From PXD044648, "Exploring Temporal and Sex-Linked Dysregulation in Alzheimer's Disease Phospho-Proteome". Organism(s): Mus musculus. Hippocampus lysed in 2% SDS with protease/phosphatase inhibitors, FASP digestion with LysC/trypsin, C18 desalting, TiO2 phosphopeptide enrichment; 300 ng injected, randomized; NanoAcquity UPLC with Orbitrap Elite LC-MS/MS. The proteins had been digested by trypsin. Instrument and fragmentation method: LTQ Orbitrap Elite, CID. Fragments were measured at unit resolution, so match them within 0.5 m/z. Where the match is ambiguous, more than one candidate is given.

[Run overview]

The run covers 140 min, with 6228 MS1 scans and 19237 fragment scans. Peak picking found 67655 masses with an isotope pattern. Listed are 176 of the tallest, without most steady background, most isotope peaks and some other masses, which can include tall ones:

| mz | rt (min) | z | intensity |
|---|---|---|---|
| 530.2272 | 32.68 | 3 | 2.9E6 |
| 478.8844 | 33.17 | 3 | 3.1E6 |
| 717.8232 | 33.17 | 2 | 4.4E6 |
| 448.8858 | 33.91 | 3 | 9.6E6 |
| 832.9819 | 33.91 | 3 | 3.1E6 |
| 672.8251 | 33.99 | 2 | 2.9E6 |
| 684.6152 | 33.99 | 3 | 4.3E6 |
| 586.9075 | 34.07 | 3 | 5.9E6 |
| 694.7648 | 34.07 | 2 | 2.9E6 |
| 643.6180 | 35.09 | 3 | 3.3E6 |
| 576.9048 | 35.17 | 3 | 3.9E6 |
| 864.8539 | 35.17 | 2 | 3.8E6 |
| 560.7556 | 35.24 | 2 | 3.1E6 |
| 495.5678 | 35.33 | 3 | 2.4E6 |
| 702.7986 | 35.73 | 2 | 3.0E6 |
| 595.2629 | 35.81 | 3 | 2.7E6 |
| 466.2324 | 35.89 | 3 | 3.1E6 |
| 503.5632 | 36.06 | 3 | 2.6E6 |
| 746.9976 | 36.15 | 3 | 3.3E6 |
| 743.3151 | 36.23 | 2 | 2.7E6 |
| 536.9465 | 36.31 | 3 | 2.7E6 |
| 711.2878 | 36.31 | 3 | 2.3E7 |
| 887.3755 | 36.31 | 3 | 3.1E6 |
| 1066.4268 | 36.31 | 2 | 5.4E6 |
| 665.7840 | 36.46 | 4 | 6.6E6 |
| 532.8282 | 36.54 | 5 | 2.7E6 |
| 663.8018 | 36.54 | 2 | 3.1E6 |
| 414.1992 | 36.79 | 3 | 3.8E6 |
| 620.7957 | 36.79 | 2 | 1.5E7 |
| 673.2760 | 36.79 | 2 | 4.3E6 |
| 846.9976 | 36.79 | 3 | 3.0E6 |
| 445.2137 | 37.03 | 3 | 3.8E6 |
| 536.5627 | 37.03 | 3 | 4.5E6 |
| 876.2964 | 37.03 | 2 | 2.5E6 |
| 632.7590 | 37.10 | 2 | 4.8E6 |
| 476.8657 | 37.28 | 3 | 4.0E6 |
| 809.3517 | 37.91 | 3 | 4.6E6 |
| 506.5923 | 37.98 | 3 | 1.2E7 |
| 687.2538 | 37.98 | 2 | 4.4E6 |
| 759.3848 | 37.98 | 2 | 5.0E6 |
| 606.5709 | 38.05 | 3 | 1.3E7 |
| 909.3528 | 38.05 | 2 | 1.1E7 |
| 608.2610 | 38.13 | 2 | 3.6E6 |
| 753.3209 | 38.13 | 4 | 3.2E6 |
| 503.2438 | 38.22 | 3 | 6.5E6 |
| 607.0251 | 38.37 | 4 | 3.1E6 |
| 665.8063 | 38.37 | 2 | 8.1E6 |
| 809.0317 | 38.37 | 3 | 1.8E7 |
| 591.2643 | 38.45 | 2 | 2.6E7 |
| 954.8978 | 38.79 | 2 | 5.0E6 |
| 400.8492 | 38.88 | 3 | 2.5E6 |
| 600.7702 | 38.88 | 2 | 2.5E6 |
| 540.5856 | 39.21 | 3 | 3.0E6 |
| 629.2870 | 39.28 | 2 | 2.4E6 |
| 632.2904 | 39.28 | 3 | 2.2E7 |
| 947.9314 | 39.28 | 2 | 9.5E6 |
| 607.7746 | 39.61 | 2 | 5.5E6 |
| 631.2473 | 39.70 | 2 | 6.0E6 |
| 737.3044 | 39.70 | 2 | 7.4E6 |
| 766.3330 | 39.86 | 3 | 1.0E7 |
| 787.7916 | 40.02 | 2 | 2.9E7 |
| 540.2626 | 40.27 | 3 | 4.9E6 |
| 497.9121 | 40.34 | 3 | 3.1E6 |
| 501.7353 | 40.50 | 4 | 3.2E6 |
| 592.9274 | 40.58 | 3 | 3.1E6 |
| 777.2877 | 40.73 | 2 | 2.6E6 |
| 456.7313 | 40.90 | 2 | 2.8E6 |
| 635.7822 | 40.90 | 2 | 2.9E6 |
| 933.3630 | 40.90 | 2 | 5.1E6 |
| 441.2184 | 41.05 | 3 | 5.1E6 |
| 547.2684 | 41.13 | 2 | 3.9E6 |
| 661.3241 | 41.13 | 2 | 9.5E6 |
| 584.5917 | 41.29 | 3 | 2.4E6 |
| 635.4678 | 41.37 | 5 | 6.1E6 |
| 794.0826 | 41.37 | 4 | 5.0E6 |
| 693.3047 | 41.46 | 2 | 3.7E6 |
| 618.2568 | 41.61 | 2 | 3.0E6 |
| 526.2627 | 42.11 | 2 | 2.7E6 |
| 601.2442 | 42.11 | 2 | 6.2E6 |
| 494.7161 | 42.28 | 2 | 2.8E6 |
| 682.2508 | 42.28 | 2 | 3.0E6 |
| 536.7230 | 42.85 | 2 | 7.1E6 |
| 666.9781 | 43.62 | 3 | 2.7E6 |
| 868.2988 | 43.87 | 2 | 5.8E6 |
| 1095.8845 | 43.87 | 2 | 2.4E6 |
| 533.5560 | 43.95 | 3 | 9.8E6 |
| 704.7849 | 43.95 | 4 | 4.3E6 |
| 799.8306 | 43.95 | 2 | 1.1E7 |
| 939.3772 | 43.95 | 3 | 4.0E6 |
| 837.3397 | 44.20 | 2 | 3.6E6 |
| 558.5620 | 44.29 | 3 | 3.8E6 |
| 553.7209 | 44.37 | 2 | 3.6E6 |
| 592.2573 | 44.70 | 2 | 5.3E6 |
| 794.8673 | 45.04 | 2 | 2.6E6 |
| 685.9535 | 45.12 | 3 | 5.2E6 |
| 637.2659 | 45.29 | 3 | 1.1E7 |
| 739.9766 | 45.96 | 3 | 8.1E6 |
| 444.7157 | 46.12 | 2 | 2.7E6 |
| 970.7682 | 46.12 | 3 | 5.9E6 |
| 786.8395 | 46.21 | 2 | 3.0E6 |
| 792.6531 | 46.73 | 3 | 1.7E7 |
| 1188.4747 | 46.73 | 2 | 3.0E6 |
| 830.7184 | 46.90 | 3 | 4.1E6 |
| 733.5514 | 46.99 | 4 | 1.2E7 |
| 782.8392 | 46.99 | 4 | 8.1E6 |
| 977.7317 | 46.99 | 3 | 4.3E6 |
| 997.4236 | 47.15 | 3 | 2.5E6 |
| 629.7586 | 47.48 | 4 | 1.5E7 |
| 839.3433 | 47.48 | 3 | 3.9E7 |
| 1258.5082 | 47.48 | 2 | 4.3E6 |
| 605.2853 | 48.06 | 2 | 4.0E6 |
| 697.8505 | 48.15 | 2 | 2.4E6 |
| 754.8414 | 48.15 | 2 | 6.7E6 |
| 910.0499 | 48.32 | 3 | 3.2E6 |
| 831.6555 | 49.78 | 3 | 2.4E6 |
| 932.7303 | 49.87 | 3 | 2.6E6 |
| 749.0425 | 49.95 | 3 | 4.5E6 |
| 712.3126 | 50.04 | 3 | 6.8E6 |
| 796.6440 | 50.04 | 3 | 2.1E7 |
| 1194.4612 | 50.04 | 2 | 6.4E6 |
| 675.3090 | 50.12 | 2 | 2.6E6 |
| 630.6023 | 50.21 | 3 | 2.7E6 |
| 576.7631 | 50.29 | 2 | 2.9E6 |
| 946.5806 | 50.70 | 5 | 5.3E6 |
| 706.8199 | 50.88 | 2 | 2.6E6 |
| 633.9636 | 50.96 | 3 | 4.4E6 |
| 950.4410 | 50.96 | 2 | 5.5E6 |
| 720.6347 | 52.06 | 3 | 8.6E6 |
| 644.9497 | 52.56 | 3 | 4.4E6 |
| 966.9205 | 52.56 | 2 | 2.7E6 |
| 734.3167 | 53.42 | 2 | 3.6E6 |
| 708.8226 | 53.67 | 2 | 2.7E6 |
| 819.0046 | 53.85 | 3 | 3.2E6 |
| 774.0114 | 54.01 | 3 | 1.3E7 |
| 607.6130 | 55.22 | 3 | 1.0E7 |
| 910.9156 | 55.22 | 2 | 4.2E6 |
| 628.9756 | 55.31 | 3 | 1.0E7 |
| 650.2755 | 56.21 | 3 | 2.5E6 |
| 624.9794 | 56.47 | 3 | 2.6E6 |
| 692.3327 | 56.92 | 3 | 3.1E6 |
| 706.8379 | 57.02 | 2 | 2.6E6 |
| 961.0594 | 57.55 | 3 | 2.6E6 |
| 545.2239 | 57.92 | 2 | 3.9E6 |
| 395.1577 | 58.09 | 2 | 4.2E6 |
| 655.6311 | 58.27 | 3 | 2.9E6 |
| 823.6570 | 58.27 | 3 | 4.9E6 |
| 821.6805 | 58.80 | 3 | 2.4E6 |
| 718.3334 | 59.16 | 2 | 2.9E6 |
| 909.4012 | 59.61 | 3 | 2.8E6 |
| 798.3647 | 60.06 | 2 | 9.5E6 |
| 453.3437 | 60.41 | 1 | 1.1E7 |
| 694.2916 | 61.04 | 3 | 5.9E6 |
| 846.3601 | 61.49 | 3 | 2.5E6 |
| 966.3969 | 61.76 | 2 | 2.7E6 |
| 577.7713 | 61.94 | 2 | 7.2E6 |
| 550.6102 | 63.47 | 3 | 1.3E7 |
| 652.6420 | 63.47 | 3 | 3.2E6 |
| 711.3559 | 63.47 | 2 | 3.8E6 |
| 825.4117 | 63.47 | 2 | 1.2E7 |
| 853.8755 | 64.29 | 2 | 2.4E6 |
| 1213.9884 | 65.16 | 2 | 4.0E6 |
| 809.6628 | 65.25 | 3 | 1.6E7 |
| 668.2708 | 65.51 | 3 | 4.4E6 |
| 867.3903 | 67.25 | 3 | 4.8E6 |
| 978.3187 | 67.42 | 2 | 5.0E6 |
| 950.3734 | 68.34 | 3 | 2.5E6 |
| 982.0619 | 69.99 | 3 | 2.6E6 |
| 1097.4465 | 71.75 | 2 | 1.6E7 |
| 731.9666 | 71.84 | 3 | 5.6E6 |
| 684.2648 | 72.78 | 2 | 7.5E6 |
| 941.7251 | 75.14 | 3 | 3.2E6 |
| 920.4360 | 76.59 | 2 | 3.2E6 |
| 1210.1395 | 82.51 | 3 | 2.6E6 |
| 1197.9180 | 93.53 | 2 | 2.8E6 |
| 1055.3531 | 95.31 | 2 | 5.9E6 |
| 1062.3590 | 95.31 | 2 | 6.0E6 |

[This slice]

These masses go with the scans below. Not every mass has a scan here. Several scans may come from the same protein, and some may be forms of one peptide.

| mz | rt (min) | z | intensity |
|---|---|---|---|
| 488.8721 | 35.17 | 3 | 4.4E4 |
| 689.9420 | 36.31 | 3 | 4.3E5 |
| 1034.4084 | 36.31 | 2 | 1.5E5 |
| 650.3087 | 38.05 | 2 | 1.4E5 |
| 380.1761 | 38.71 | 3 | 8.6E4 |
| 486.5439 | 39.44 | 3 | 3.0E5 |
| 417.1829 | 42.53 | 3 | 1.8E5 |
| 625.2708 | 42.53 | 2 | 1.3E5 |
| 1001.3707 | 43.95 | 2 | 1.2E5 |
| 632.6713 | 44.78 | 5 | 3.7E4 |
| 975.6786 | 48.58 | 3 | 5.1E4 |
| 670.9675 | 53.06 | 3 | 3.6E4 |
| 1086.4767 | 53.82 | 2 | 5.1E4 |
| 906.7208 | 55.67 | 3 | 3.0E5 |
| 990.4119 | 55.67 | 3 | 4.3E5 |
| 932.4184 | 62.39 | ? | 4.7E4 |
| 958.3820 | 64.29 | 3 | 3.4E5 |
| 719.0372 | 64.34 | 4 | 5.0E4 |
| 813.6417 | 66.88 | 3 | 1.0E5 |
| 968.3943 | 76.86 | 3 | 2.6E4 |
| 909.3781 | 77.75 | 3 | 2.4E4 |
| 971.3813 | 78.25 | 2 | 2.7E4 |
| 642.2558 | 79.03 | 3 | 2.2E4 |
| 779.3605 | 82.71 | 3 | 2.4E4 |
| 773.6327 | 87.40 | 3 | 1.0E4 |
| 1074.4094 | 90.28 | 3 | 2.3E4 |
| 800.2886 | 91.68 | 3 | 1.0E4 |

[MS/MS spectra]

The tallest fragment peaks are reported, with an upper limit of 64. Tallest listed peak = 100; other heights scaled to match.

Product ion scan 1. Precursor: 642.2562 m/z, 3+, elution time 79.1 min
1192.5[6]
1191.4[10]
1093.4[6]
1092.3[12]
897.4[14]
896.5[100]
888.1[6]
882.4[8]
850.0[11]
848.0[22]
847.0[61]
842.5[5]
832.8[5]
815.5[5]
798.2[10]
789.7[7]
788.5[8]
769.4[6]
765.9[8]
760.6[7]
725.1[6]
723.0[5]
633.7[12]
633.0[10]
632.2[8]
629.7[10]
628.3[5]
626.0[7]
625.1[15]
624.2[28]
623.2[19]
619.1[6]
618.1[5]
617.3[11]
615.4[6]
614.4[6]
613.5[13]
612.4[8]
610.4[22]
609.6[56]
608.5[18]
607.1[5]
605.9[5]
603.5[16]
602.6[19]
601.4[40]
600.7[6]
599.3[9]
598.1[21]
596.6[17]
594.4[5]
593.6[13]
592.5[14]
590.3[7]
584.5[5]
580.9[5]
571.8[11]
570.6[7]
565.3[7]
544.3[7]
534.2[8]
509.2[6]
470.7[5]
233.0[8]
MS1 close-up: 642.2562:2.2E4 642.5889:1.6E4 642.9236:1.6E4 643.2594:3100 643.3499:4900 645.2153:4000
Peptide: ILDQMPAT[Phospho]PSS[Phospho]PMYVD - low; ILDQMPAT[Phospho]PS[Phospho]SPMYVD - very low; ILDQMPATPS[Phospho]S[Phospho]PMYVD - very low
Peak identities (top candidate):
233.0: y2
509.2: y4-H2O
601.4: b5
602.6: b5 isotope
609.6: precursor-H3PO4+++
624.2: y5
769.4: b7
798.2: b14-H3PO4++
847.0: b14++
896.5: b15++

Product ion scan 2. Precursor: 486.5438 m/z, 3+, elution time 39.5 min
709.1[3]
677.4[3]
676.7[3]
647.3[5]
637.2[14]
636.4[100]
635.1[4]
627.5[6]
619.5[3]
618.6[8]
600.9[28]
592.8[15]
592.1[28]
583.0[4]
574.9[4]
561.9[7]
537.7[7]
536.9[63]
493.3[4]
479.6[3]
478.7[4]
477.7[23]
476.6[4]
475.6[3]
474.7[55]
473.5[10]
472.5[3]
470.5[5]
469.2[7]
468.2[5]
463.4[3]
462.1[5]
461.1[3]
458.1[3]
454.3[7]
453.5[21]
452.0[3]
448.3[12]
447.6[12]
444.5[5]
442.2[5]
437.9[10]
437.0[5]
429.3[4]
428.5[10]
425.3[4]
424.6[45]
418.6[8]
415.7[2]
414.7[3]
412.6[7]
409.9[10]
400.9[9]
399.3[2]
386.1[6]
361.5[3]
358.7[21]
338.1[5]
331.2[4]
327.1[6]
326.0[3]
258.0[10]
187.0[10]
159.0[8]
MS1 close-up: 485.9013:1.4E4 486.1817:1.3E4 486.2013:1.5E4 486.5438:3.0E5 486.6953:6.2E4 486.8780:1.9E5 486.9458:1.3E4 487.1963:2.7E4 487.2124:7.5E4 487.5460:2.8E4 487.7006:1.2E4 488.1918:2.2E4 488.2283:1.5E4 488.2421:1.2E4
Peptide: DAAQSS[Phospho]PAFGDRR - high; DAAQS[Phospho]SPAFGDRR - very low
Peak identities (top candidate):
159.0: a2
187.0: b2
258.0: b3
331.2: y2
386.1: b4
400.9: y7-H2O++ or y10+++
409.9: y7++
424.6: y11+++
448.3: y12+++
536.9: y9++
600.9: y10++
636.4: y11++

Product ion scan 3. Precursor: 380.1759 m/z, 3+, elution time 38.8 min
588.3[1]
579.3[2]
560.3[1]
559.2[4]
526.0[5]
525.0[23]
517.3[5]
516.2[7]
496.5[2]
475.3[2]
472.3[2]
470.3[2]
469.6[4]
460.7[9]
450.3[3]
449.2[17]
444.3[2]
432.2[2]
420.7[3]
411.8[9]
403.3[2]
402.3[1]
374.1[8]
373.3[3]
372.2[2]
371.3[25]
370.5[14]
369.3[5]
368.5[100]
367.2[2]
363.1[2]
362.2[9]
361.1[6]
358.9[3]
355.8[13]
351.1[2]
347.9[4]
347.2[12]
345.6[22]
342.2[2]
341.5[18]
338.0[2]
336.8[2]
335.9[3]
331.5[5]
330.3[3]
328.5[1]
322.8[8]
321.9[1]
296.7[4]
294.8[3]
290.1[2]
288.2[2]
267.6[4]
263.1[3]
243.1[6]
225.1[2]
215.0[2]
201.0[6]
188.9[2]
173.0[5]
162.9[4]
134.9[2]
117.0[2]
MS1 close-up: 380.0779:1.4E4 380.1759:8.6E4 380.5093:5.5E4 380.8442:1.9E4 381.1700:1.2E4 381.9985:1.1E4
Peptide: SLS[Phospho]PPQSQSK - high
Peak identities:
201.0: b2
345.6: b6++
362.2: y3
363.1: y3 isotope
449.2: y4
450.3: y4 isotope
460.7: y8-H2O++

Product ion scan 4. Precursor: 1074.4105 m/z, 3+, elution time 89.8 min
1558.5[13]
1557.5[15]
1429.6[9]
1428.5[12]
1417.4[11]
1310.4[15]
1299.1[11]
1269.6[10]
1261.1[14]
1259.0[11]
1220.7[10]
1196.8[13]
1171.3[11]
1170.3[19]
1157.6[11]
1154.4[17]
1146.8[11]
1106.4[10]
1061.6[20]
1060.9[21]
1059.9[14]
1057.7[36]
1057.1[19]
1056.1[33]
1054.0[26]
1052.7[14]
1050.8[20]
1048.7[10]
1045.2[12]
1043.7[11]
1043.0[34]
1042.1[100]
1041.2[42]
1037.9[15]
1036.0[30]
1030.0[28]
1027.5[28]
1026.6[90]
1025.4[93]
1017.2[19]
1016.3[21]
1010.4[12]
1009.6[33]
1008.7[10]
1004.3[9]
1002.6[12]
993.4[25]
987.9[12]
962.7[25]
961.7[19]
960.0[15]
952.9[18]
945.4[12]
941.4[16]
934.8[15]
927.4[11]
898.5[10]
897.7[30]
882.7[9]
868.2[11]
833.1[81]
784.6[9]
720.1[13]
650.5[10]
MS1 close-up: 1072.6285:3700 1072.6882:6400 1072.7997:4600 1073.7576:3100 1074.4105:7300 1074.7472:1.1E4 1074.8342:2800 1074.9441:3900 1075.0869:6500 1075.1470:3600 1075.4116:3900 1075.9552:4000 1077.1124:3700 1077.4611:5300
Peptide: TS[Phospho]ES[Phospho]SEEFLEEEPEQGVIDFEDESGDK - very low; TS[Phospho]ESS[Phospho]EEFLEEEPEQGVIDFEDESGDK - very low; TSES[Phospho]S[Phospho]EEFLEEEPEQGVIDFEDESGDK - very low; T[Phospho]SES[Phospho]SEEFLEEEPEQGVIDFEDESGDK - very low
Peak identities (top candidate):
720.1: y13++
784.6: y14++
833.1: y15++
897.7: y16++
961.7: y17++
1025.4: b17-H2O++
1041.2: y9
1042.1: precursor-H3PO4+++
1154.4: y10
1170.3: b9
1171.3: b9 isotope
1310.4: y12
1428.5: b11
1429.6: b11 isotope
1557.5: b12
1558.5: b12 isotope

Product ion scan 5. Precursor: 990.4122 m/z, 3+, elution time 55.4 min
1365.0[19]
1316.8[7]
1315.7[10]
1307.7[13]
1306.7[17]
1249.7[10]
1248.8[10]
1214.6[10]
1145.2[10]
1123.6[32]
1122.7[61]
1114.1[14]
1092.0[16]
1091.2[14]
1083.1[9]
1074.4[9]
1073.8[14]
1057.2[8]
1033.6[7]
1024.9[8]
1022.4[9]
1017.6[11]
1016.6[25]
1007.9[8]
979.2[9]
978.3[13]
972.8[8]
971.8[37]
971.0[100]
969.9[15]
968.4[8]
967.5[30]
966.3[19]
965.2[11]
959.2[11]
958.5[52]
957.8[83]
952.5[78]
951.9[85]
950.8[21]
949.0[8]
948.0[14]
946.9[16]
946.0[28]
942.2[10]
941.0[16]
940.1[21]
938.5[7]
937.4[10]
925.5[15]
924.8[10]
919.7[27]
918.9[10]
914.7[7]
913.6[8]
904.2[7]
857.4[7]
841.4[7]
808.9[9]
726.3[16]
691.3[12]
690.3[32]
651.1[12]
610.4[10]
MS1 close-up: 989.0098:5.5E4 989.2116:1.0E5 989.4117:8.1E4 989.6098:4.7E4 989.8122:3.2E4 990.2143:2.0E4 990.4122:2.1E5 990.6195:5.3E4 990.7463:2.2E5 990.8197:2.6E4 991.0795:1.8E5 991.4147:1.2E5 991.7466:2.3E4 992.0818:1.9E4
Peptide: LQDS[Phospho]SDPDTGSEEEVSSRLS[Phospho]PPHSPR - low; LQDSS[Phospho]DPDTGSEEEVSSRLS[Phospho]PPHSPR - very low; LQDS[Phospho]SDPDTGSEEEVSSRLSPPHS[Phospho]PR - very low
Peak identities (top candidate):
690.3: y6
691.3: y6 isotope
726.3: b6
857.4: y7
937.4: y16++
951.9: b18-H3PO4++
957.8: precursor-H3PO4+++
966.3: y17++
1016.6: y18++
1022.4: b9-NH3
1057.2: b19++
1074.4: y19++
1122.7: y20++
1315.7: y24-H3PO4++

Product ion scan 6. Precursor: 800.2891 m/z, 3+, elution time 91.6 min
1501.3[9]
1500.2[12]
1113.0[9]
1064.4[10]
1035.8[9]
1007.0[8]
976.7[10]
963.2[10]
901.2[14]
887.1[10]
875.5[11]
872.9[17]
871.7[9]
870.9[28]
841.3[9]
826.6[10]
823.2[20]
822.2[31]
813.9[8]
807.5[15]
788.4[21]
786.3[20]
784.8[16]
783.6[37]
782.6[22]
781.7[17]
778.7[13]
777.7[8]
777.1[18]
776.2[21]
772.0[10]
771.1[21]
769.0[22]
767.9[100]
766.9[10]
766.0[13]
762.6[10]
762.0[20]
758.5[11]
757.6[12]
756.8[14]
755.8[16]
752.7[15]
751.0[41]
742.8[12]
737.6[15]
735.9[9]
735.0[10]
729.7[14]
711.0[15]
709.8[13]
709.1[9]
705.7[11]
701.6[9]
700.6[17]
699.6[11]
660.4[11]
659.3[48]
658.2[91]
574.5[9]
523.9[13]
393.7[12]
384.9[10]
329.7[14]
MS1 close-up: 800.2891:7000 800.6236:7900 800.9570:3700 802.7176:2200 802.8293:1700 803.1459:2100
Peptide: LS[Phospho]DC[Carbamidomethyl]S[Phospho]DYS[Phospho]GQFLQPEAWR - very low; LS[Phospho]DC[Carbamidomethyl]SDY[Phospho]S[Phospho]GQFLQPEAWR - very low; LSDC[Carbamidomethyl]S[Phospho]DY[Phospho]S[Phospho]GQFLQPEAWR - very low; LS[Phospho]DC[Carbamidomethyl]S[Phospho]DY[Phospho]SGQFLQPEAWR - very low
Peak identities (top candidate):
329.7: y5++
393.7: y6++
523.9: y8++
658.2: y5
659.3: y5 isotope
751.0: b11++
767.9: precursor-H3PO4+++
781.7: y12++
786.3: y6
807.5: b12++
822.2: b13-H3PO4++
870.9: b14-H3PO4++
1113.0: b17++
1500.2: b11
1501.3: b11 isotope

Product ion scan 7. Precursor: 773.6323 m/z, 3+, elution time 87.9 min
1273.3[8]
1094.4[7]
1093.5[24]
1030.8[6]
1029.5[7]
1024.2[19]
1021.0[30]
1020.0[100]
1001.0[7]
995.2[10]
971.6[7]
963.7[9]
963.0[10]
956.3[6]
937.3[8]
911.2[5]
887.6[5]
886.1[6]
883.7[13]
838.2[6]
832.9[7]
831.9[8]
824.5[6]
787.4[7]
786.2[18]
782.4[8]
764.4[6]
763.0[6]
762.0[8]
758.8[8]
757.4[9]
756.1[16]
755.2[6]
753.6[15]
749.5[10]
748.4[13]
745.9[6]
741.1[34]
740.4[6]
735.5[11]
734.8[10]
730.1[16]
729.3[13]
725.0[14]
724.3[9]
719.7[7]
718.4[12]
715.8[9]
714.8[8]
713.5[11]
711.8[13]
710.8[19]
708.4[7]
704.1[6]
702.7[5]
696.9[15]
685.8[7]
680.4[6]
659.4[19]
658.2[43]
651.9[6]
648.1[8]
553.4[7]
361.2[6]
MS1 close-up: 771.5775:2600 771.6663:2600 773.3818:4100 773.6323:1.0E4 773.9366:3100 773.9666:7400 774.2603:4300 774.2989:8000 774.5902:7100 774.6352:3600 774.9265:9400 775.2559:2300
Peptide: LS[Phospho]DC[Carbamidomethyl]S[Phospho]DYSGQFLQPEAWR - moderate
Peak identities:
361.2: y2
658.2: y5
659.4: y5 isotope
710.8: b11++
718.4: b12-H3PO4++
741.1: precursor-H3PO4+++
782.4: b13-H3PO4++
786.2: y6
787.4: y6 isotope
838.2: b6
1001.0: b7
1020.0: y16++
1024.2: b17-H3PO4++
1029.5: y8-NH3
1273.3: b10

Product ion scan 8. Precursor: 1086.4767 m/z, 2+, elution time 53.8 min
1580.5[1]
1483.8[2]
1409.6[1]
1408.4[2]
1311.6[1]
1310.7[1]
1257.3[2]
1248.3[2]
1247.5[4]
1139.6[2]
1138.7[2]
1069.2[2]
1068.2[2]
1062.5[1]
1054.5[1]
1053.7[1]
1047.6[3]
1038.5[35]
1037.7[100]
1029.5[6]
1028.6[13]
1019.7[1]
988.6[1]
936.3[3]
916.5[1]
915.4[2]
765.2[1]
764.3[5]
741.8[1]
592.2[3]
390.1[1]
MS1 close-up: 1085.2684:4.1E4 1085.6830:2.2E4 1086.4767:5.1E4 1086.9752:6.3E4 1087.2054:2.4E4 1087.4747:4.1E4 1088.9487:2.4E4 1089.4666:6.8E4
Peptide: FGEAVVVGRPGS[Phospho]GDGDSDQSR - high
Peak identities:
390.1: y3
592.2: y5
764.3: y7
765.2: y7 isotope
915.4: b9
916.5: b9 isotope
936.3: y9
1037.7: precursor-H3PO4++
1062.5: y11-H3PO4
1138.7: b12-H3PO4
1310.7: b14-H3PO4
1311.6: b14-H3PO4 isotope
1580.5: b16

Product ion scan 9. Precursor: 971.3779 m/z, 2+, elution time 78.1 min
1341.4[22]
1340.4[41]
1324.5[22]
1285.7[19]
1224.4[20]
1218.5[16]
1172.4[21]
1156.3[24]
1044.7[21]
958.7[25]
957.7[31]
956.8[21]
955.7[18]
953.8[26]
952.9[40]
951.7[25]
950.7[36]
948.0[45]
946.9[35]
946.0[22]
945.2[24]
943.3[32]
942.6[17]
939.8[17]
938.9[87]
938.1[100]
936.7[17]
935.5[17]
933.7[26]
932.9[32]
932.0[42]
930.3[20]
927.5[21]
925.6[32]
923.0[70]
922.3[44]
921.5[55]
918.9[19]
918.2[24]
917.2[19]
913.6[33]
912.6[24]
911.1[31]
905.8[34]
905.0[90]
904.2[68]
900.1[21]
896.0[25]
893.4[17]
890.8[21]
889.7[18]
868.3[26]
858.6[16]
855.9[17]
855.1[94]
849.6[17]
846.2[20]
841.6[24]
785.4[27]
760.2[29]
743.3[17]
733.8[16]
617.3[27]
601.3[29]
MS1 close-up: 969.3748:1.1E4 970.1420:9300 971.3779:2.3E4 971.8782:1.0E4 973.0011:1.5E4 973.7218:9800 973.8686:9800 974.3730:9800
Peptide: unassigned

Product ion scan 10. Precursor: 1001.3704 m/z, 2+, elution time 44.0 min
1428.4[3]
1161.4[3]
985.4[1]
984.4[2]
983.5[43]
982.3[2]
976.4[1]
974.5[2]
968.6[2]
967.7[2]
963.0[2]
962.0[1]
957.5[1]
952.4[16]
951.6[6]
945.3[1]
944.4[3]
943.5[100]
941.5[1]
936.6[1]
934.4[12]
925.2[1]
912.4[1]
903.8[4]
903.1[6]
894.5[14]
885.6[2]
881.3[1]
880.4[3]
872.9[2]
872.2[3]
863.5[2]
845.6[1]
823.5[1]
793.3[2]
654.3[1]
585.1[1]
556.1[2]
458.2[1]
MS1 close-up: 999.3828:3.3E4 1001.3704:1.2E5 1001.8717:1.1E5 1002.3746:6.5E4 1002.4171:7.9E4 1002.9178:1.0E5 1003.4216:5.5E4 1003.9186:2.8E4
Peptide: EEGTGES[Phospho]AGGS[Phospho]PARS[Phospho]LTR - low; EEGT[Phospho]GESAGGS[Phospho]PARS[Phospho]LTR - very low; EEGTGES[Phospho]AGGS[Phospho]PARSLT[Phospho]R - very low
Peak identities (top candidate):
458.2: y4-H3PO4
872.2: y16++
952.4: precursor-H3PO4++
1161.4: y10
1428.4: b14-H2O

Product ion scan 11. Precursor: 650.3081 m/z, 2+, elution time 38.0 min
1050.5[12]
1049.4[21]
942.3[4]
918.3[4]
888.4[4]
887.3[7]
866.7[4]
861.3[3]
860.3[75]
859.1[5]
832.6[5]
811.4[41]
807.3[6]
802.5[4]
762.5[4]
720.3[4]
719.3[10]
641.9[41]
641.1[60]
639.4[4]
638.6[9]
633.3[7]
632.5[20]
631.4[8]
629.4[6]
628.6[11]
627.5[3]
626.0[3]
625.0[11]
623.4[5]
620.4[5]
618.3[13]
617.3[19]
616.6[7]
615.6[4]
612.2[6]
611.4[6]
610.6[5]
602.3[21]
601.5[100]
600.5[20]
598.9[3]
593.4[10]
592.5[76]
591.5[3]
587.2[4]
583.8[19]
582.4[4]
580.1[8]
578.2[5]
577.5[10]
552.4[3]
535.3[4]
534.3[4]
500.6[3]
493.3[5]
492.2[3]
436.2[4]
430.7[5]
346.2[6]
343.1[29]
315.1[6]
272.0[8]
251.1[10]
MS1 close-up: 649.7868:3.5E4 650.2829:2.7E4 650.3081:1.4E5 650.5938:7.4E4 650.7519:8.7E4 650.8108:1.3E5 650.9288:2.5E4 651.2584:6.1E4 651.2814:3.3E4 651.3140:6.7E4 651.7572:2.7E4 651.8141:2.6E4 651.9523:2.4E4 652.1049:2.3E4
Peptide: HLLET[Phospho]HSSPAK - low; HLLETHSS[Phospho]PAK - very low; HLLETHS[Phospho]SPAK - very low
Peak identities (top candidate):
251.1: b2
315.1: y3
346.2: b3-H2O
493.3: b4
577.5: b10++
601.5: precursor-H3PO4++
641.1: precursor-H2O++
807.3: y7
811.4: b6
887.3: b8-H3PO4
888.4: b8-H3PO4 isotope
918.3: y8-H2O
1049.4: y9
1050.5: y9 isotope

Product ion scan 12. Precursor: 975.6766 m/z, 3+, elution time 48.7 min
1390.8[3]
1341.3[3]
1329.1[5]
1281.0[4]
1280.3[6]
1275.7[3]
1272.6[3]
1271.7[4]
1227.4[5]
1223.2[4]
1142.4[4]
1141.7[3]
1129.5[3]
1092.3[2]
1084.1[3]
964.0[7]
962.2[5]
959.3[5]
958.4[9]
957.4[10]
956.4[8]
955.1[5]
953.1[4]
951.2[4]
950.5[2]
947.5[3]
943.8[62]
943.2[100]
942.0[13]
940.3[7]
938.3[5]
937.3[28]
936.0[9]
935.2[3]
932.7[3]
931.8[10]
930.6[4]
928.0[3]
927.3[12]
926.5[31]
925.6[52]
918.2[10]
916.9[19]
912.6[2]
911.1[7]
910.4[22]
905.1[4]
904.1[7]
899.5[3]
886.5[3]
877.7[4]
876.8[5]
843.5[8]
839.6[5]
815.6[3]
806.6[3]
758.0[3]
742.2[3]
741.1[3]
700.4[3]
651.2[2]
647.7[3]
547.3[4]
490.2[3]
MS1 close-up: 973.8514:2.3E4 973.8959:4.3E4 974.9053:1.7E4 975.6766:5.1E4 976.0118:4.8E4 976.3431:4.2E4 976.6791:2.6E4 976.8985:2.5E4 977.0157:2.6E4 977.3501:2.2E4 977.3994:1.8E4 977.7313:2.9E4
Peptide: MHDGELEQEEDDEKS[Phospho]DS[Phospho]EDGDLDK - very high
Peak identities:
490.2: y4
547.3: y5
700.4: y12-H3PO4++
758.0: y13-H3PO4++
843.5: b14++
943.2: precursor-H3PO4+++
1129.5: y19-H3PO4++
1142.4: y10-H3PO4
1271.7: y21++
1329.1: y22++
1341.3: b23-H3PO4++

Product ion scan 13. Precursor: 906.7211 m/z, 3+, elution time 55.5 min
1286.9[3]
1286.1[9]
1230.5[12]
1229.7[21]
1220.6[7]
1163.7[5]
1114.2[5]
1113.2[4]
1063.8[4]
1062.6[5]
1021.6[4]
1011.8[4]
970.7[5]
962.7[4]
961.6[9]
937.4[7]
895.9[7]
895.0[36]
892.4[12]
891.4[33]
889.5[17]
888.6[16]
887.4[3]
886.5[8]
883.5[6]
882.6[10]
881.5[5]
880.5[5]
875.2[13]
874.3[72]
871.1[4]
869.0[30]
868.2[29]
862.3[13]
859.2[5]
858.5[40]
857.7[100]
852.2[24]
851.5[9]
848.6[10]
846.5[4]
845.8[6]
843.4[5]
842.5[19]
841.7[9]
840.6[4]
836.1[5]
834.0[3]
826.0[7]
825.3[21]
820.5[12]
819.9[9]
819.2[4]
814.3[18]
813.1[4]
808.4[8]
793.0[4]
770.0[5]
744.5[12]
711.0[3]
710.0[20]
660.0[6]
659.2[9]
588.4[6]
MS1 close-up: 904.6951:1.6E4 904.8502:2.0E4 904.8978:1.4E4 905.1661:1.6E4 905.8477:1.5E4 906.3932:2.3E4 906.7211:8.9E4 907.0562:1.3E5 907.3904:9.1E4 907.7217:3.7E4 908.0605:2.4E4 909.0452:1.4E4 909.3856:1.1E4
Peptide: not identified

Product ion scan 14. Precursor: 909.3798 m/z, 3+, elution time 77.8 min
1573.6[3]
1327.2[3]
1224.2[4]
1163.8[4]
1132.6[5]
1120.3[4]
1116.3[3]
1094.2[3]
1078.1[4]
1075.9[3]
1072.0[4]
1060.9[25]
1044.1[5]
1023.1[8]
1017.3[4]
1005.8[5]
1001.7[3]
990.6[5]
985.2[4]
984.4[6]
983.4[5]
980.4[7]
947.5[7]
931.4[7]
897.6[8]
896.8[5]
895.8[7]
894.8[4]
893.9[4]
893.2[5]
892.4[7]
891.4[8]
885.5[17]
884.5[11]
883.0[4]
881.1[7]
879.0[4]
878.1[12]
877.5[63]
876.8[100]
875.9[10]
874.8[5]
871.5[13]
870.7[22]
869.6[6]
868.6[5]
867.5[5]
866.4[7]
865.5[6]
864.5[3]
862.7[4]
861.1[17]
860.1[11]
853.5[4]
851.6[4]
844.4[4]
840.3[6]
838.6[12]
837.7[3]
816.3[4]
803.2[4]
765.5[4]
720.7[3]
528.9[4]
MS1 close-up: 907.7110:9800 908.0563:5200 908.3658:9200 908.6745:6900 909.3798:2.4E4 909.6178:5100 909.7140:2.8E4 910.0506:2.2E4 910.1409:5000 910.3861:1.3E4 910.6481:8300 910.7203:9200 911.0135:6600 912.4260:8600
Peptide: GRADGDWDDQEVLDYFSDKES[Phospho]AK - low; GRADGDWDDQEVLDYFS[Phospho]DKESAK - very low
Peak identities (top candidate):
528.9: y9-H3PO4++
838.6: y21+++
844.4: y7
861.1: y14-H2O++ or b22+++
876.8: precursor-H3PO4+++
884.5: y22-H2O+++
1078.1: y17++

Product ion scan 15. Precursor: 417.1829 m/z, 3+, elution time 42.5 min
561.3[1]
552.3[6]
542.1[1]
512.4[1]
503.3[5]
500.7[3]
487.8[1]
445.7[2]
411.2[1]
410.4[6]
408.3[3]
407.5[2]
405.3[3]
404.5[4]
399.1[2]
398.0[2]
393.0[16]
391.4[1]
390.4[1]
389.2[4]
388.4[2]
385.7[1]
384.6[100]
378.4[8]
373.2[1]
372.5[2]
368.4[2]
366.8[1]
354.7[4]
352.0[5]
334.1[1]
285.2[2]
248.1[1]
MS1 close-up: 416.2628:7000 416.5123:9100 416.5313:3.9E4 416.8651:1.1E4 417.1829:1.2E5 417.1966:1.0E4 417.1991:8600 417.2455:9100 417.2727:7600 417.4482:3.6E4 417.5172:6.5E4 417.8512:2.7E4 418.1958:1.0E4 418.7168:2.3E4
Peptide: RRS[Phospho]LDS[Phospho]LDK - high; RRS[Phospho]LDS[Phospho]IDK - very low
Peak identities (top candidate):
354.7: b5++
384.6: precursor-H3PO4+++
389.2: b6-H3PO4++
503.3: b8-H3PO4++
552.3: b8++

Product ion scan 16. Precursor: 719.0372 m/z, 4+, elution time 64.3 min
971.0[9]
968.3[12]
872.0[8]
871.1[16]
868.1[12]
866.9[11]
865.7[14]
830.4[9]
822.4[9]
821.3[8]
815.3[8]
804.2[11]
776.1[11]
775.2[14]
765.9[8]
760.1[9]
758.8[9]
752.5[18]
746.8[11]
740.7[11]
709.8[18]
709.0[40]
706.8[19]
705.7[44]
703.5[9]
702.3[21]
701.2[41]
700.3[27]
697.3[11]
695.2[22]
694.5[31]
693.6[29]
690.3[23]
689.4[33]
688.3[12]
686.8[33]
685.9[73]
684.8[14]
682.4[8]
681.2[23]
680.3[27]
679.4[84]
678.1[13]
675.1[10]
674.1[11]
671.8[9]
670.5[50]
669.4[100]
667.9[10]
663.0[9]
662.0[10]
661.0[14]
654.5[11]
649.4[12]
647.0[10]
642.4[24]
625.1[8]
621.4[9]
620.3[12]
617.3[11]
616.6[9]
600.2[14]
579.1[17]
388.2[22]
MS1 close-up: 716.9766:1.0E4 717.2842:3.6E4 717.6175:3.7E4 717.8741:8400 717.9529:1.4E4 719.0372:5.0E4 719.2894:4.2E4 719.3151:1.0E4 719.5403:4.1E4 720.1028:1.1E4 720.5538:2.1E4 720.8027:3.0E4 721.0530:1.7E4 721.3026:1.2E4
Peptide: EIEDLSQS[Phospho]QS[Phospho]PESETDYPVSTDTR - low; EIEDLS[Phospho]QSQS[Phospho]PESETDYPVSTDTR - very low; EIEDLSQSQS[Phospho]PES[Phospho]ETDYPVSTDTR - very low
Peak identities (top candidate):
579.1: y5
600.2: b5
669.4: b6-H2O
670.5: b6-H2O isotope
685.9: y12++
694.5: precursor-H3PO4++++
746.8: b13-H3PO4++
752.5: b12++
815.3: b7
968.3: b16++

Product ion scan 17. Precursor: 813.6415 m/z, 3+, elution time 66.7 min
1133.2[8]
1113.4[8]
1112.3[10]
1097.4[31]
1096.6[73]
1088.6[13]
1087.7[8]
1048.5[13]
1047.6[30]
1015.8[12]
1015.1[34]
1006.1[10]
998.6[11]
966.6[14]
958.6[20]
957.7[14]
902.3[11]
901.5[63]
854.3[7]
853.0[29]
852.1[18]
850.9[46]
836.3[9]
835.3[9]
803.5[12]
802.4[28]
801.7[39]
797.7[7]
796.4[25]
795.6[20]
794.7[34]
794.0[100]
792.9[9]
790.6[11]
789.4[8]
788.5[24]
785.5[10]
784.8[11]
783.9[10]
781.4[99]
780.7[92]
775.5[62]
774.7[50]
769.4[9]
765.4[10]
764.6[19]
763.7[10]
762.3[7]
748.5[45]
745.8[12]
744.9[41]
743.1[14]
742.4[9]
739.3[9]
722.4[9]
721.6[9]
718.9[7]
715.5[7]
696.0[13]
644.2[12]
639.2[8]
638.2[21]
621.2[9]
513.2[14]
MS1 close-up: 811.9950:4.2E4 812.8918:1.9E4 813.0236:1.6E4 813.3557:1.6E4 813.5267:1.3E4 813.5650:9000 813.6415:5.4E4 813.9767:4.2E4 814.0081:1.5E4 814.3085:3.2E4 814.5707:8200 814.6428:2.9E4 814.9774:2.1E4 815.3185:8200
Peptide: SC[Carbamidomethyl]YNLTNPSDS[Phospho]GRGS[Phospho]S[Phospho]LLDR - low; SC[Carbamidomethyl]YNLTNPS[Phospho]DSGRGS[Phospho]S[Phospho]LLDR - very low; SC[Carbamidomethyl]YNLTNPS[Phospho]DS[Phospho]GRGSS[Phospho]LLDR - very low; SC[Carbamidomethyl]YNLTNPS[Phospho]DS[Phospho]GRGS[Phospho]SLLDR - very low
Peak identities (top candidate):
621.2: b5-NH3
638.2: b5
639.2: b5 isotope
644.2: y10++
739.3: b6
744.9: y13-H3PO4++ or y12++
781.4: precursor-H3PO4+++
794.0: y13++
835.3: b7-H2O
836.3: b7-NH3
850.9: y14++
901.5: y15++
1015.1: y17++
1096.6: y18++
1133.2: b19++

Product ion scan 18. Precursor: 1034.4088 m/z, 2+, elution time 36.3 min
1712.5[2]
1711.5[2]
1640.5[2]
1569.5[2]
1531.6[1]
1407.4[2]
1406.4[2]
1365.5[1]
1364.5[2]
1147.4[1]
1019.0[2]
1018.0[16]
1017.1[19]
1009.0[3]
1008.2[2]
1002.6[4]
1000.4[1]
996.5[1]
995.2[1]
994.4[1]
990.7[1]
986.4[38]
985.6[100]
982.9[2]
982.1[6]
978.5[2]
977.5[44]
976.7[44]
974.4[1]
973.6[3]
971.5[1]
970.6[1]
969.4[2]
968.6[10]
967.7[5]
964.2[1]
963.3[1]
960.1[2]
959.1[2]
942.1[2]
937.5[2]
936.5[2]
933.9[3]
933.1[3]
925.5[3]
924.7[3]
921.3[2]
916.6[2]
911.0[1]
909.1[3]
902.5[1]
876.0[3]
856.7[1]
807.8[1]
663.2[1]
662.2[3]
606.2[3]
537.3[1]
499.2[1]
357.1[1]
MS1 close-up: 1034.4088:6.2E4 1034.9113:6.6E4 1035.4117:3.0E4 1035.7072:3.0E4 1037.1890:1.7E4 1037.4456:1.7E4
Peptide: NHRES[Phospho]NSNQC[Carbamidomethyl]VYAAHNS - high; NHRESNS[Phospho]NQC[Carbamidomethyl]VYAAHNS - very low
Peak identities (top candidate):
606.2: b5-H3PO4
662.2: y6
663.2: y6 isotope
876.0: b15-H3PO4++
909.1: y15++
933.1: b16-H3PO4++
968.6: y16-H2O++
977.5: y16++
982.1: b16++
985.6: precursor-H3PO4++
1406.4: b11
1407.4: b11 isotope
1711.5: b14
1712.5: b14 isotope

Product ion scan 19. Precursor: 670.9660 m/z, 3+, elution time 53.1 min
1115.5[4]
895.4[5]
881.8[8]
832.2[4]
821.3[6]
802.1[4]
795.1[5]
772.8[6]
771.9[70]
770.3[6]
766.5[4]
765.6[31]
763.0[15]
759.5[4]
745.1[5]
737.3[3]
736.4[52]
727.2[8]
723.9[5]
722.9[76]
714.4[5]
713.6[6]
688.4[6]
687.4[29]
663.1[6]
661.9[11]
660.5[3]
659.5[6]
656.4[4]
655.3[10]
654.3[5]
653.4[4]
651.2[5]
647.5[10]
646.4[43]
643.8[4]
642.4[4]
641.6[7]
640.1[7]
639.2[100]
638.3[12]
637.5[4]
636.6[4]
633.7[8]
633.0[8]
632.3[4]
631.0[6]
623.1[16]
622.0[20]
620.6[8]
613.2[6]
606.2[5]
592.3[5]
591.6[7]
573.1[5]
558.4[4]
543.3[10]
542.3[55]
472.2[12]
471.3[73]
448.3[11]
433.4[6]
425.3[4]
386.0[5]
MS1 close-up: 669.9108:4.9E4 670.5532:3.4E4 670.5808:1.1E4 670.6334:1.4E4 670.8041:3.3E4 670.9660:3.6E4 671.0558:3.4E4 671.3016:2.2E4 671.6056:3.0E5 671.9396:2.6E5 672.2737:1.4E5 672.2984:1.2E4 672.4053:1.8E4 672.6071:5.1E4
Peptide: no confident match

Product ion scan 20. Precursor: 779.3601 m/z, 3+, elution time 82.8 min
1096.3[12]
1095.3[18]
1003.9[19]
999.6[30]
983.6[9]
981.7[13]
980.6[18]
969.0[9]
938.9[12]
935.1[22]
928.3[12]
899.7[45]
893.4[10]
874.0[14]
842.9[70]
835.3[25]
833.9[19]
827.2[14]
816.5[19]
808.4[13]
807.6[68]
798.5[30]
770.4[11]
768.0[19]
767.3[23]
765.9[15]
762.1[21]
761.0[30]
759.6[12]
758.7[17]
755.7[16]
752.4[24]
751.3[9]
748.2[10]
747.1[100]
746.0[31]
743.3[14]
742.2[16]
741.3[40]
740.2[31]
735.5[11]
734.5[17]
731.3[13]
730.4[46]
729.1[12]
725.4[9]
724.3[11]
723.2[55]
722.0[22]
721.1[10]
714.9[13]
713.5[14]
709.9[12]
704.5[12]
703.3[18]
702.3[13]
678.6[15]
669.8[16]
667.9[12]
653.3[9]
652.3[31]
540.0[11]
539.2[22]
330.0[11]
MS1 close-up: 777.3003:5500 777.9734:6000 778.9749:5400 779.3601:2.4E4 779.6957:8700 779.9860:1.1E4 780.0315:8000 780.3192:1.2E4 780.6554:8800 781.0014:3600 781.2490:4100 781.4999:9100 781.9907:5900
Peptide: [Gln->pyro-Glu]-QVQEAIAGISSAAQATS[Phospho]PTDEAK - low; [Gln->pyro-Glu]-QVQEAIAGISSAAQATSPT[Phospho]DEAK - very low
Peak identities (top candidate):
539.2: b5
652.3: b6
653.3: b6 isotope
723.2: b7
724.3: b7 isotope
747.1: precursor-H3PO4+++
755.7: b16++
807.6: y16++
827.2: y7
842.9: y17++
893.4: b9
899.7: y18++
928.3: y8
935.1: y19++
980.6: b10
981.7: b10 isotope
999.6: y20++ or y9

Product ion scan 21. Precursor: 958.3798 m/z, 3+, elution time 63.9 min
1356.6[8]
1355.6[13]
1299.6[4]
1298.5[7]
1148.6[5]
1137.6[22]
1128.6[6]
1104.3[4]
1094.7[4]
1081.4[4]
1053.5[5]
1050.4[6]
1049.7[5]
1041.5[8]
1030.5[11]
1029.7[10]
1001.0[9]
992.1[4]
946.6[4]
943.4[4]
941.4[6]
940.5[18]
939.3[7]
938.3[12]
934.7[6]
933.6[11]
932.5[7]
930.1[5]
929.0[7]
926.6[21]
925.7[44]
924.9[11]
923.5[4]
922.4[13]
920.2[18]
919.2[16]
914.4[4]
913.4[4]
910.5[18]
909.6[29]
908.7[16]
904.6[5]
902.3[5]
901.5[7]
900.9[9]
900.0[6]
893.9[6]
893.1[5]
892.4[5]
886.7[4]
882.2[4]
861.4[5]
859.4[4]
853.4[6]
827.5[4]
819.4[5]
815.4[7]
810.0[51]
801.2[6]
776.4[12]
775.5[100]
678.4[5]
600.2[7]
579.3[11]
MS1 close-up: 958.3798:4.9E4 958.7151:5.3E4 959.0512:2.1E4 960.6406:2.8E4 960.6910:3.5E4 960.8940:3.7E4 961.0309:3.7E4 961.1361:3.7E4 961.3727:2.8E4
Peptide: EIEDLSQSQS[Phospho]PES[Phospho]ETDYPVSTDTR - moderate; EIEDLSQSQS[Phospho]PESET[Phospho]DYPVSTDTR - very low
Peak identities (top candidate):
579.3: y5
600.2: b5
678.4: y6
775.5: y7
776.4: y7 isotope
815.4: b7
919.2: b16-H3PO4++
922.4: y15++
925.7: precursor-H3PO4+++
938.3: y8
939.3: y8 isotope
1001.0: b17-H3PO4++
1029.7: y17++
1030.5: b9
1053.5: y9
1137.6: y19++

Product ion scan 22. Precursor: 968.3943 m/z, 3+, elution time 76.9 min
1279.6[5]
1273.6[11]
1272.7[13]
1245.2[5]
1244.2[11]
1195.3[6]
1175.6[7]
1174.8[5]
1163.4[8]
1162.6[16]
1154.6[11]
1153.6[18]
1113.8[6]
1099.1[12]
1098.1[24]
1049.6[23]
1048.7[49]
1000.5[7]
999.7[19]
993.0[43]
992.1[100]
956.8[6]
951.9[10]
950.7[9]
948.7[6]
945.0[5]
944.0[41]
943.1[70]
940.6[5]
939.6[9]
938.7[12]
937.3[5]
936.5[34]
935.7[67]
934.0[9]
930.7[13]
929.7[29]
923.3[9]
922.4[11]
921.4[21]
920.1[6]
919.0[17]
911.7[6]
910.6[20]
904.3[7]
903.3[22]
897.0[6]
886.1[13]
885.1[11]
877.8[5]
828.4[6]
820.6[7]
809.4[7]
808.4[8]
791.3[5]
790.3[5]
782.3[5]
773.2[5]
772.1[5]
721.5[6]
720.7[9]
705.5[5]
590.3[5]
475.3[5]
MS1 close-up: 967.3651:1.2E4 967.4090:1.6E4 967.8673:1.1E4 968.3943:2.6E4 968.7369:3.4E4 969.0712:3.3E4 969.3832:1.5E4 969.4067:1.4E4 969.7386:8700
Peptide: SSGQGYEVIPDDFDAASLDHEPC[Carbamidomethyl]AS[Phospho]R - low; SSGQGYEVIPDDFDAAS[Phospho]LDHEPC[Carbamidomethyl]ASR - very low
Peak identities (top candidate):
475.3: y4-H3PO4
790.3: b8-H2O
808.4: b8
828.4: y14++
886.1: y15++
903.3: b9-H2O
910.6: y24+++
921.4: b9
922.4: b9 isotope
935.7: precursor-H3PO4+++
943.1: y17-H3PO4++ or y16++
992.1: y17++
999.7: y18-H3PO4++
1048.7: y18++
1098.1: y19++
1153.6: y10-H3PO4 or y20-H2O++
1162.6: y20++
1195.3: y21-H3PO4++
1244.2: y21++
1272.7: y22++ or b24-H2O++

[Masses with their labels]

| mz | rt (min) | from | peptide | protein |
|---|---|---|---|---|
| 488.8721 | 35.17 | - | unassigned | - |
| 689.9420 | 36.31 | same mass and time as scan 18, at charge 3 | NHRES[Phospho]NSNQC[Carbamidomethyl]VYAAHNS (site uncertain) | Slc1a2 |
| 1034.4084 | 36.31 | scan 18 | NHRES[Phospho]NSNQC[Carbamidomethyl]VYAAHNS (site uncertain) | Slc1a2 |
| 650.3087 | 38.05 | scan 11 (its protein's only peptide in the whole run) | HLLET[Phospho]HSSPAK (site uncertain) | Aftph (rests on one peptide) |
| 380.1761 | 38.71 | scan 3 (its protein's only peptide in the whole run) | SLS[Phospho]PPQSQSK | Baiap2 (rests on one peptide) |
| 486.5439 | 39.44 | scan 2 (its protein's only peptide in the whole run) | DAAQSS[Phospho]PAFGDRR (site uncertain) | Alad (rests on one peptide) |
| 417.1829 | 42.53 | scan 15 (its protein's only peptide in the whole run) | RRS[Phospho]LDS[Phospho]LDK | Fry (rests on one peptide) |
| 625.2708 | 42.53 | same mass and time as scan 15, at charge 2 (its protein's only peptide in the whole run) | RRS[Phospho]LDS[Phospho]LDK | Fry (rests on one peptide) |
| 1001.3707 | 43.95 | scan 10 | EEGTGES[Phospho]AGGS[Phospho]PARS[Phospho]LTR (uncertain) | Snph, if the peptide is right |
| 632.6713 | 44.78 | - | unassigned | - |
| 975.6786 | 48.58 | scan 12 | MHDGELEQEEDDEKS[Phospho]DS[Phospho]EDGDLDK | Mdn1 |
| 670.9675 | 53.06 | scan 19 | unassigned | - |
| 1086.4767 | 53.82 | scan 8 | FGEAVVVGRPGS[Phospho]GDGDSDQSR | Cacna1e |
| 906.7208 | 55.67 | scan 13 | unassigned | - |
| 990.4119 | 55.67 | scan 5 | LQDS[Phospho]SDPDTGSEEEVSSRLS[Phospho]PPHSPR (only a guess) | Arhgef2, if the peptide is right |
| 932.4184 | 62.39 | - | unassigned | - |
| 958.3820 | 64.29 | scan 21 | EIEDLSQSQS[Phospho]PES[Phospho]ETDYPVSTDTR (site uncertain) | Nbea |
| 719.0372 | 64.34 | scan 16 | EIEDLSQS[Phospho]QS[Phospho]PESETDYPVSTDTR (uncertain) | Nbea, if the peptide is right |
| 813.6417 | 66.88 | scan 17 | SC[Carbamidomethyl]YNLTNPSDS[Phospho]GRGS[Phospho]S[Phospho]LLDR (site uncertain) | Ttc7b |
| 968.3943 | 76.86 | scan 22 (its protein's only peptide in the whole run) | SSGQGYEVIPDDFDAASLDHEPC[Carbamidomethyl]AS[Phospho]R (site uncertain) | Frmpd3 (rests on one peptide) |
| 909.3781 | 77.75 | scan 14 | GRADGDWDDQEVLDYFSDKES[Phospho]AK (site uncertain) | Bclaf1 |
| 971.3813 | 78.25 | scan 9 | unassigned | - |
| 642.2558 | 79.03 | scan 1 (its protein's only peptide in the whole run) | ILDQMPAT[Phospho]PSS[Phospho]PMYVD (site uncertain) | Map2k4 (rests on one peptide) |
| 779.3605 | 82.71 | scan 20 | [Gln->pyro-Glu]-QVQEAIAGISSAAQATS[Phospho]PTDEAK (site uncertain) | Ctnna2 |
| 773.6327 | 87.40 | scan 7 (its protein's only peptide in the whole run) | LS[Phospho]DC[Carbamidomethyl]S[Phospho]DYSGQFLQPEAWR (uncertain) | Cacng7, if the peptide is right (rests on one peptide) |
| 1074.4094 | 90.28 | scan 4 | TS[Phospho]ES[Phospho]SEEFLEEEPEQGVIDFEDESGDK (only a guess) | Fam169a, if the peptide is right |
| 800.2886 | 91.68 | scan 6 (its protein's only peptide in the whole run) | LS[Phospho]DC[Carbamidomethyl]S[Phospho]DYS[Phospho]GQFLQPEAWR (only a guess) | Cacng7, if the peptide is right (rests on one peptide) |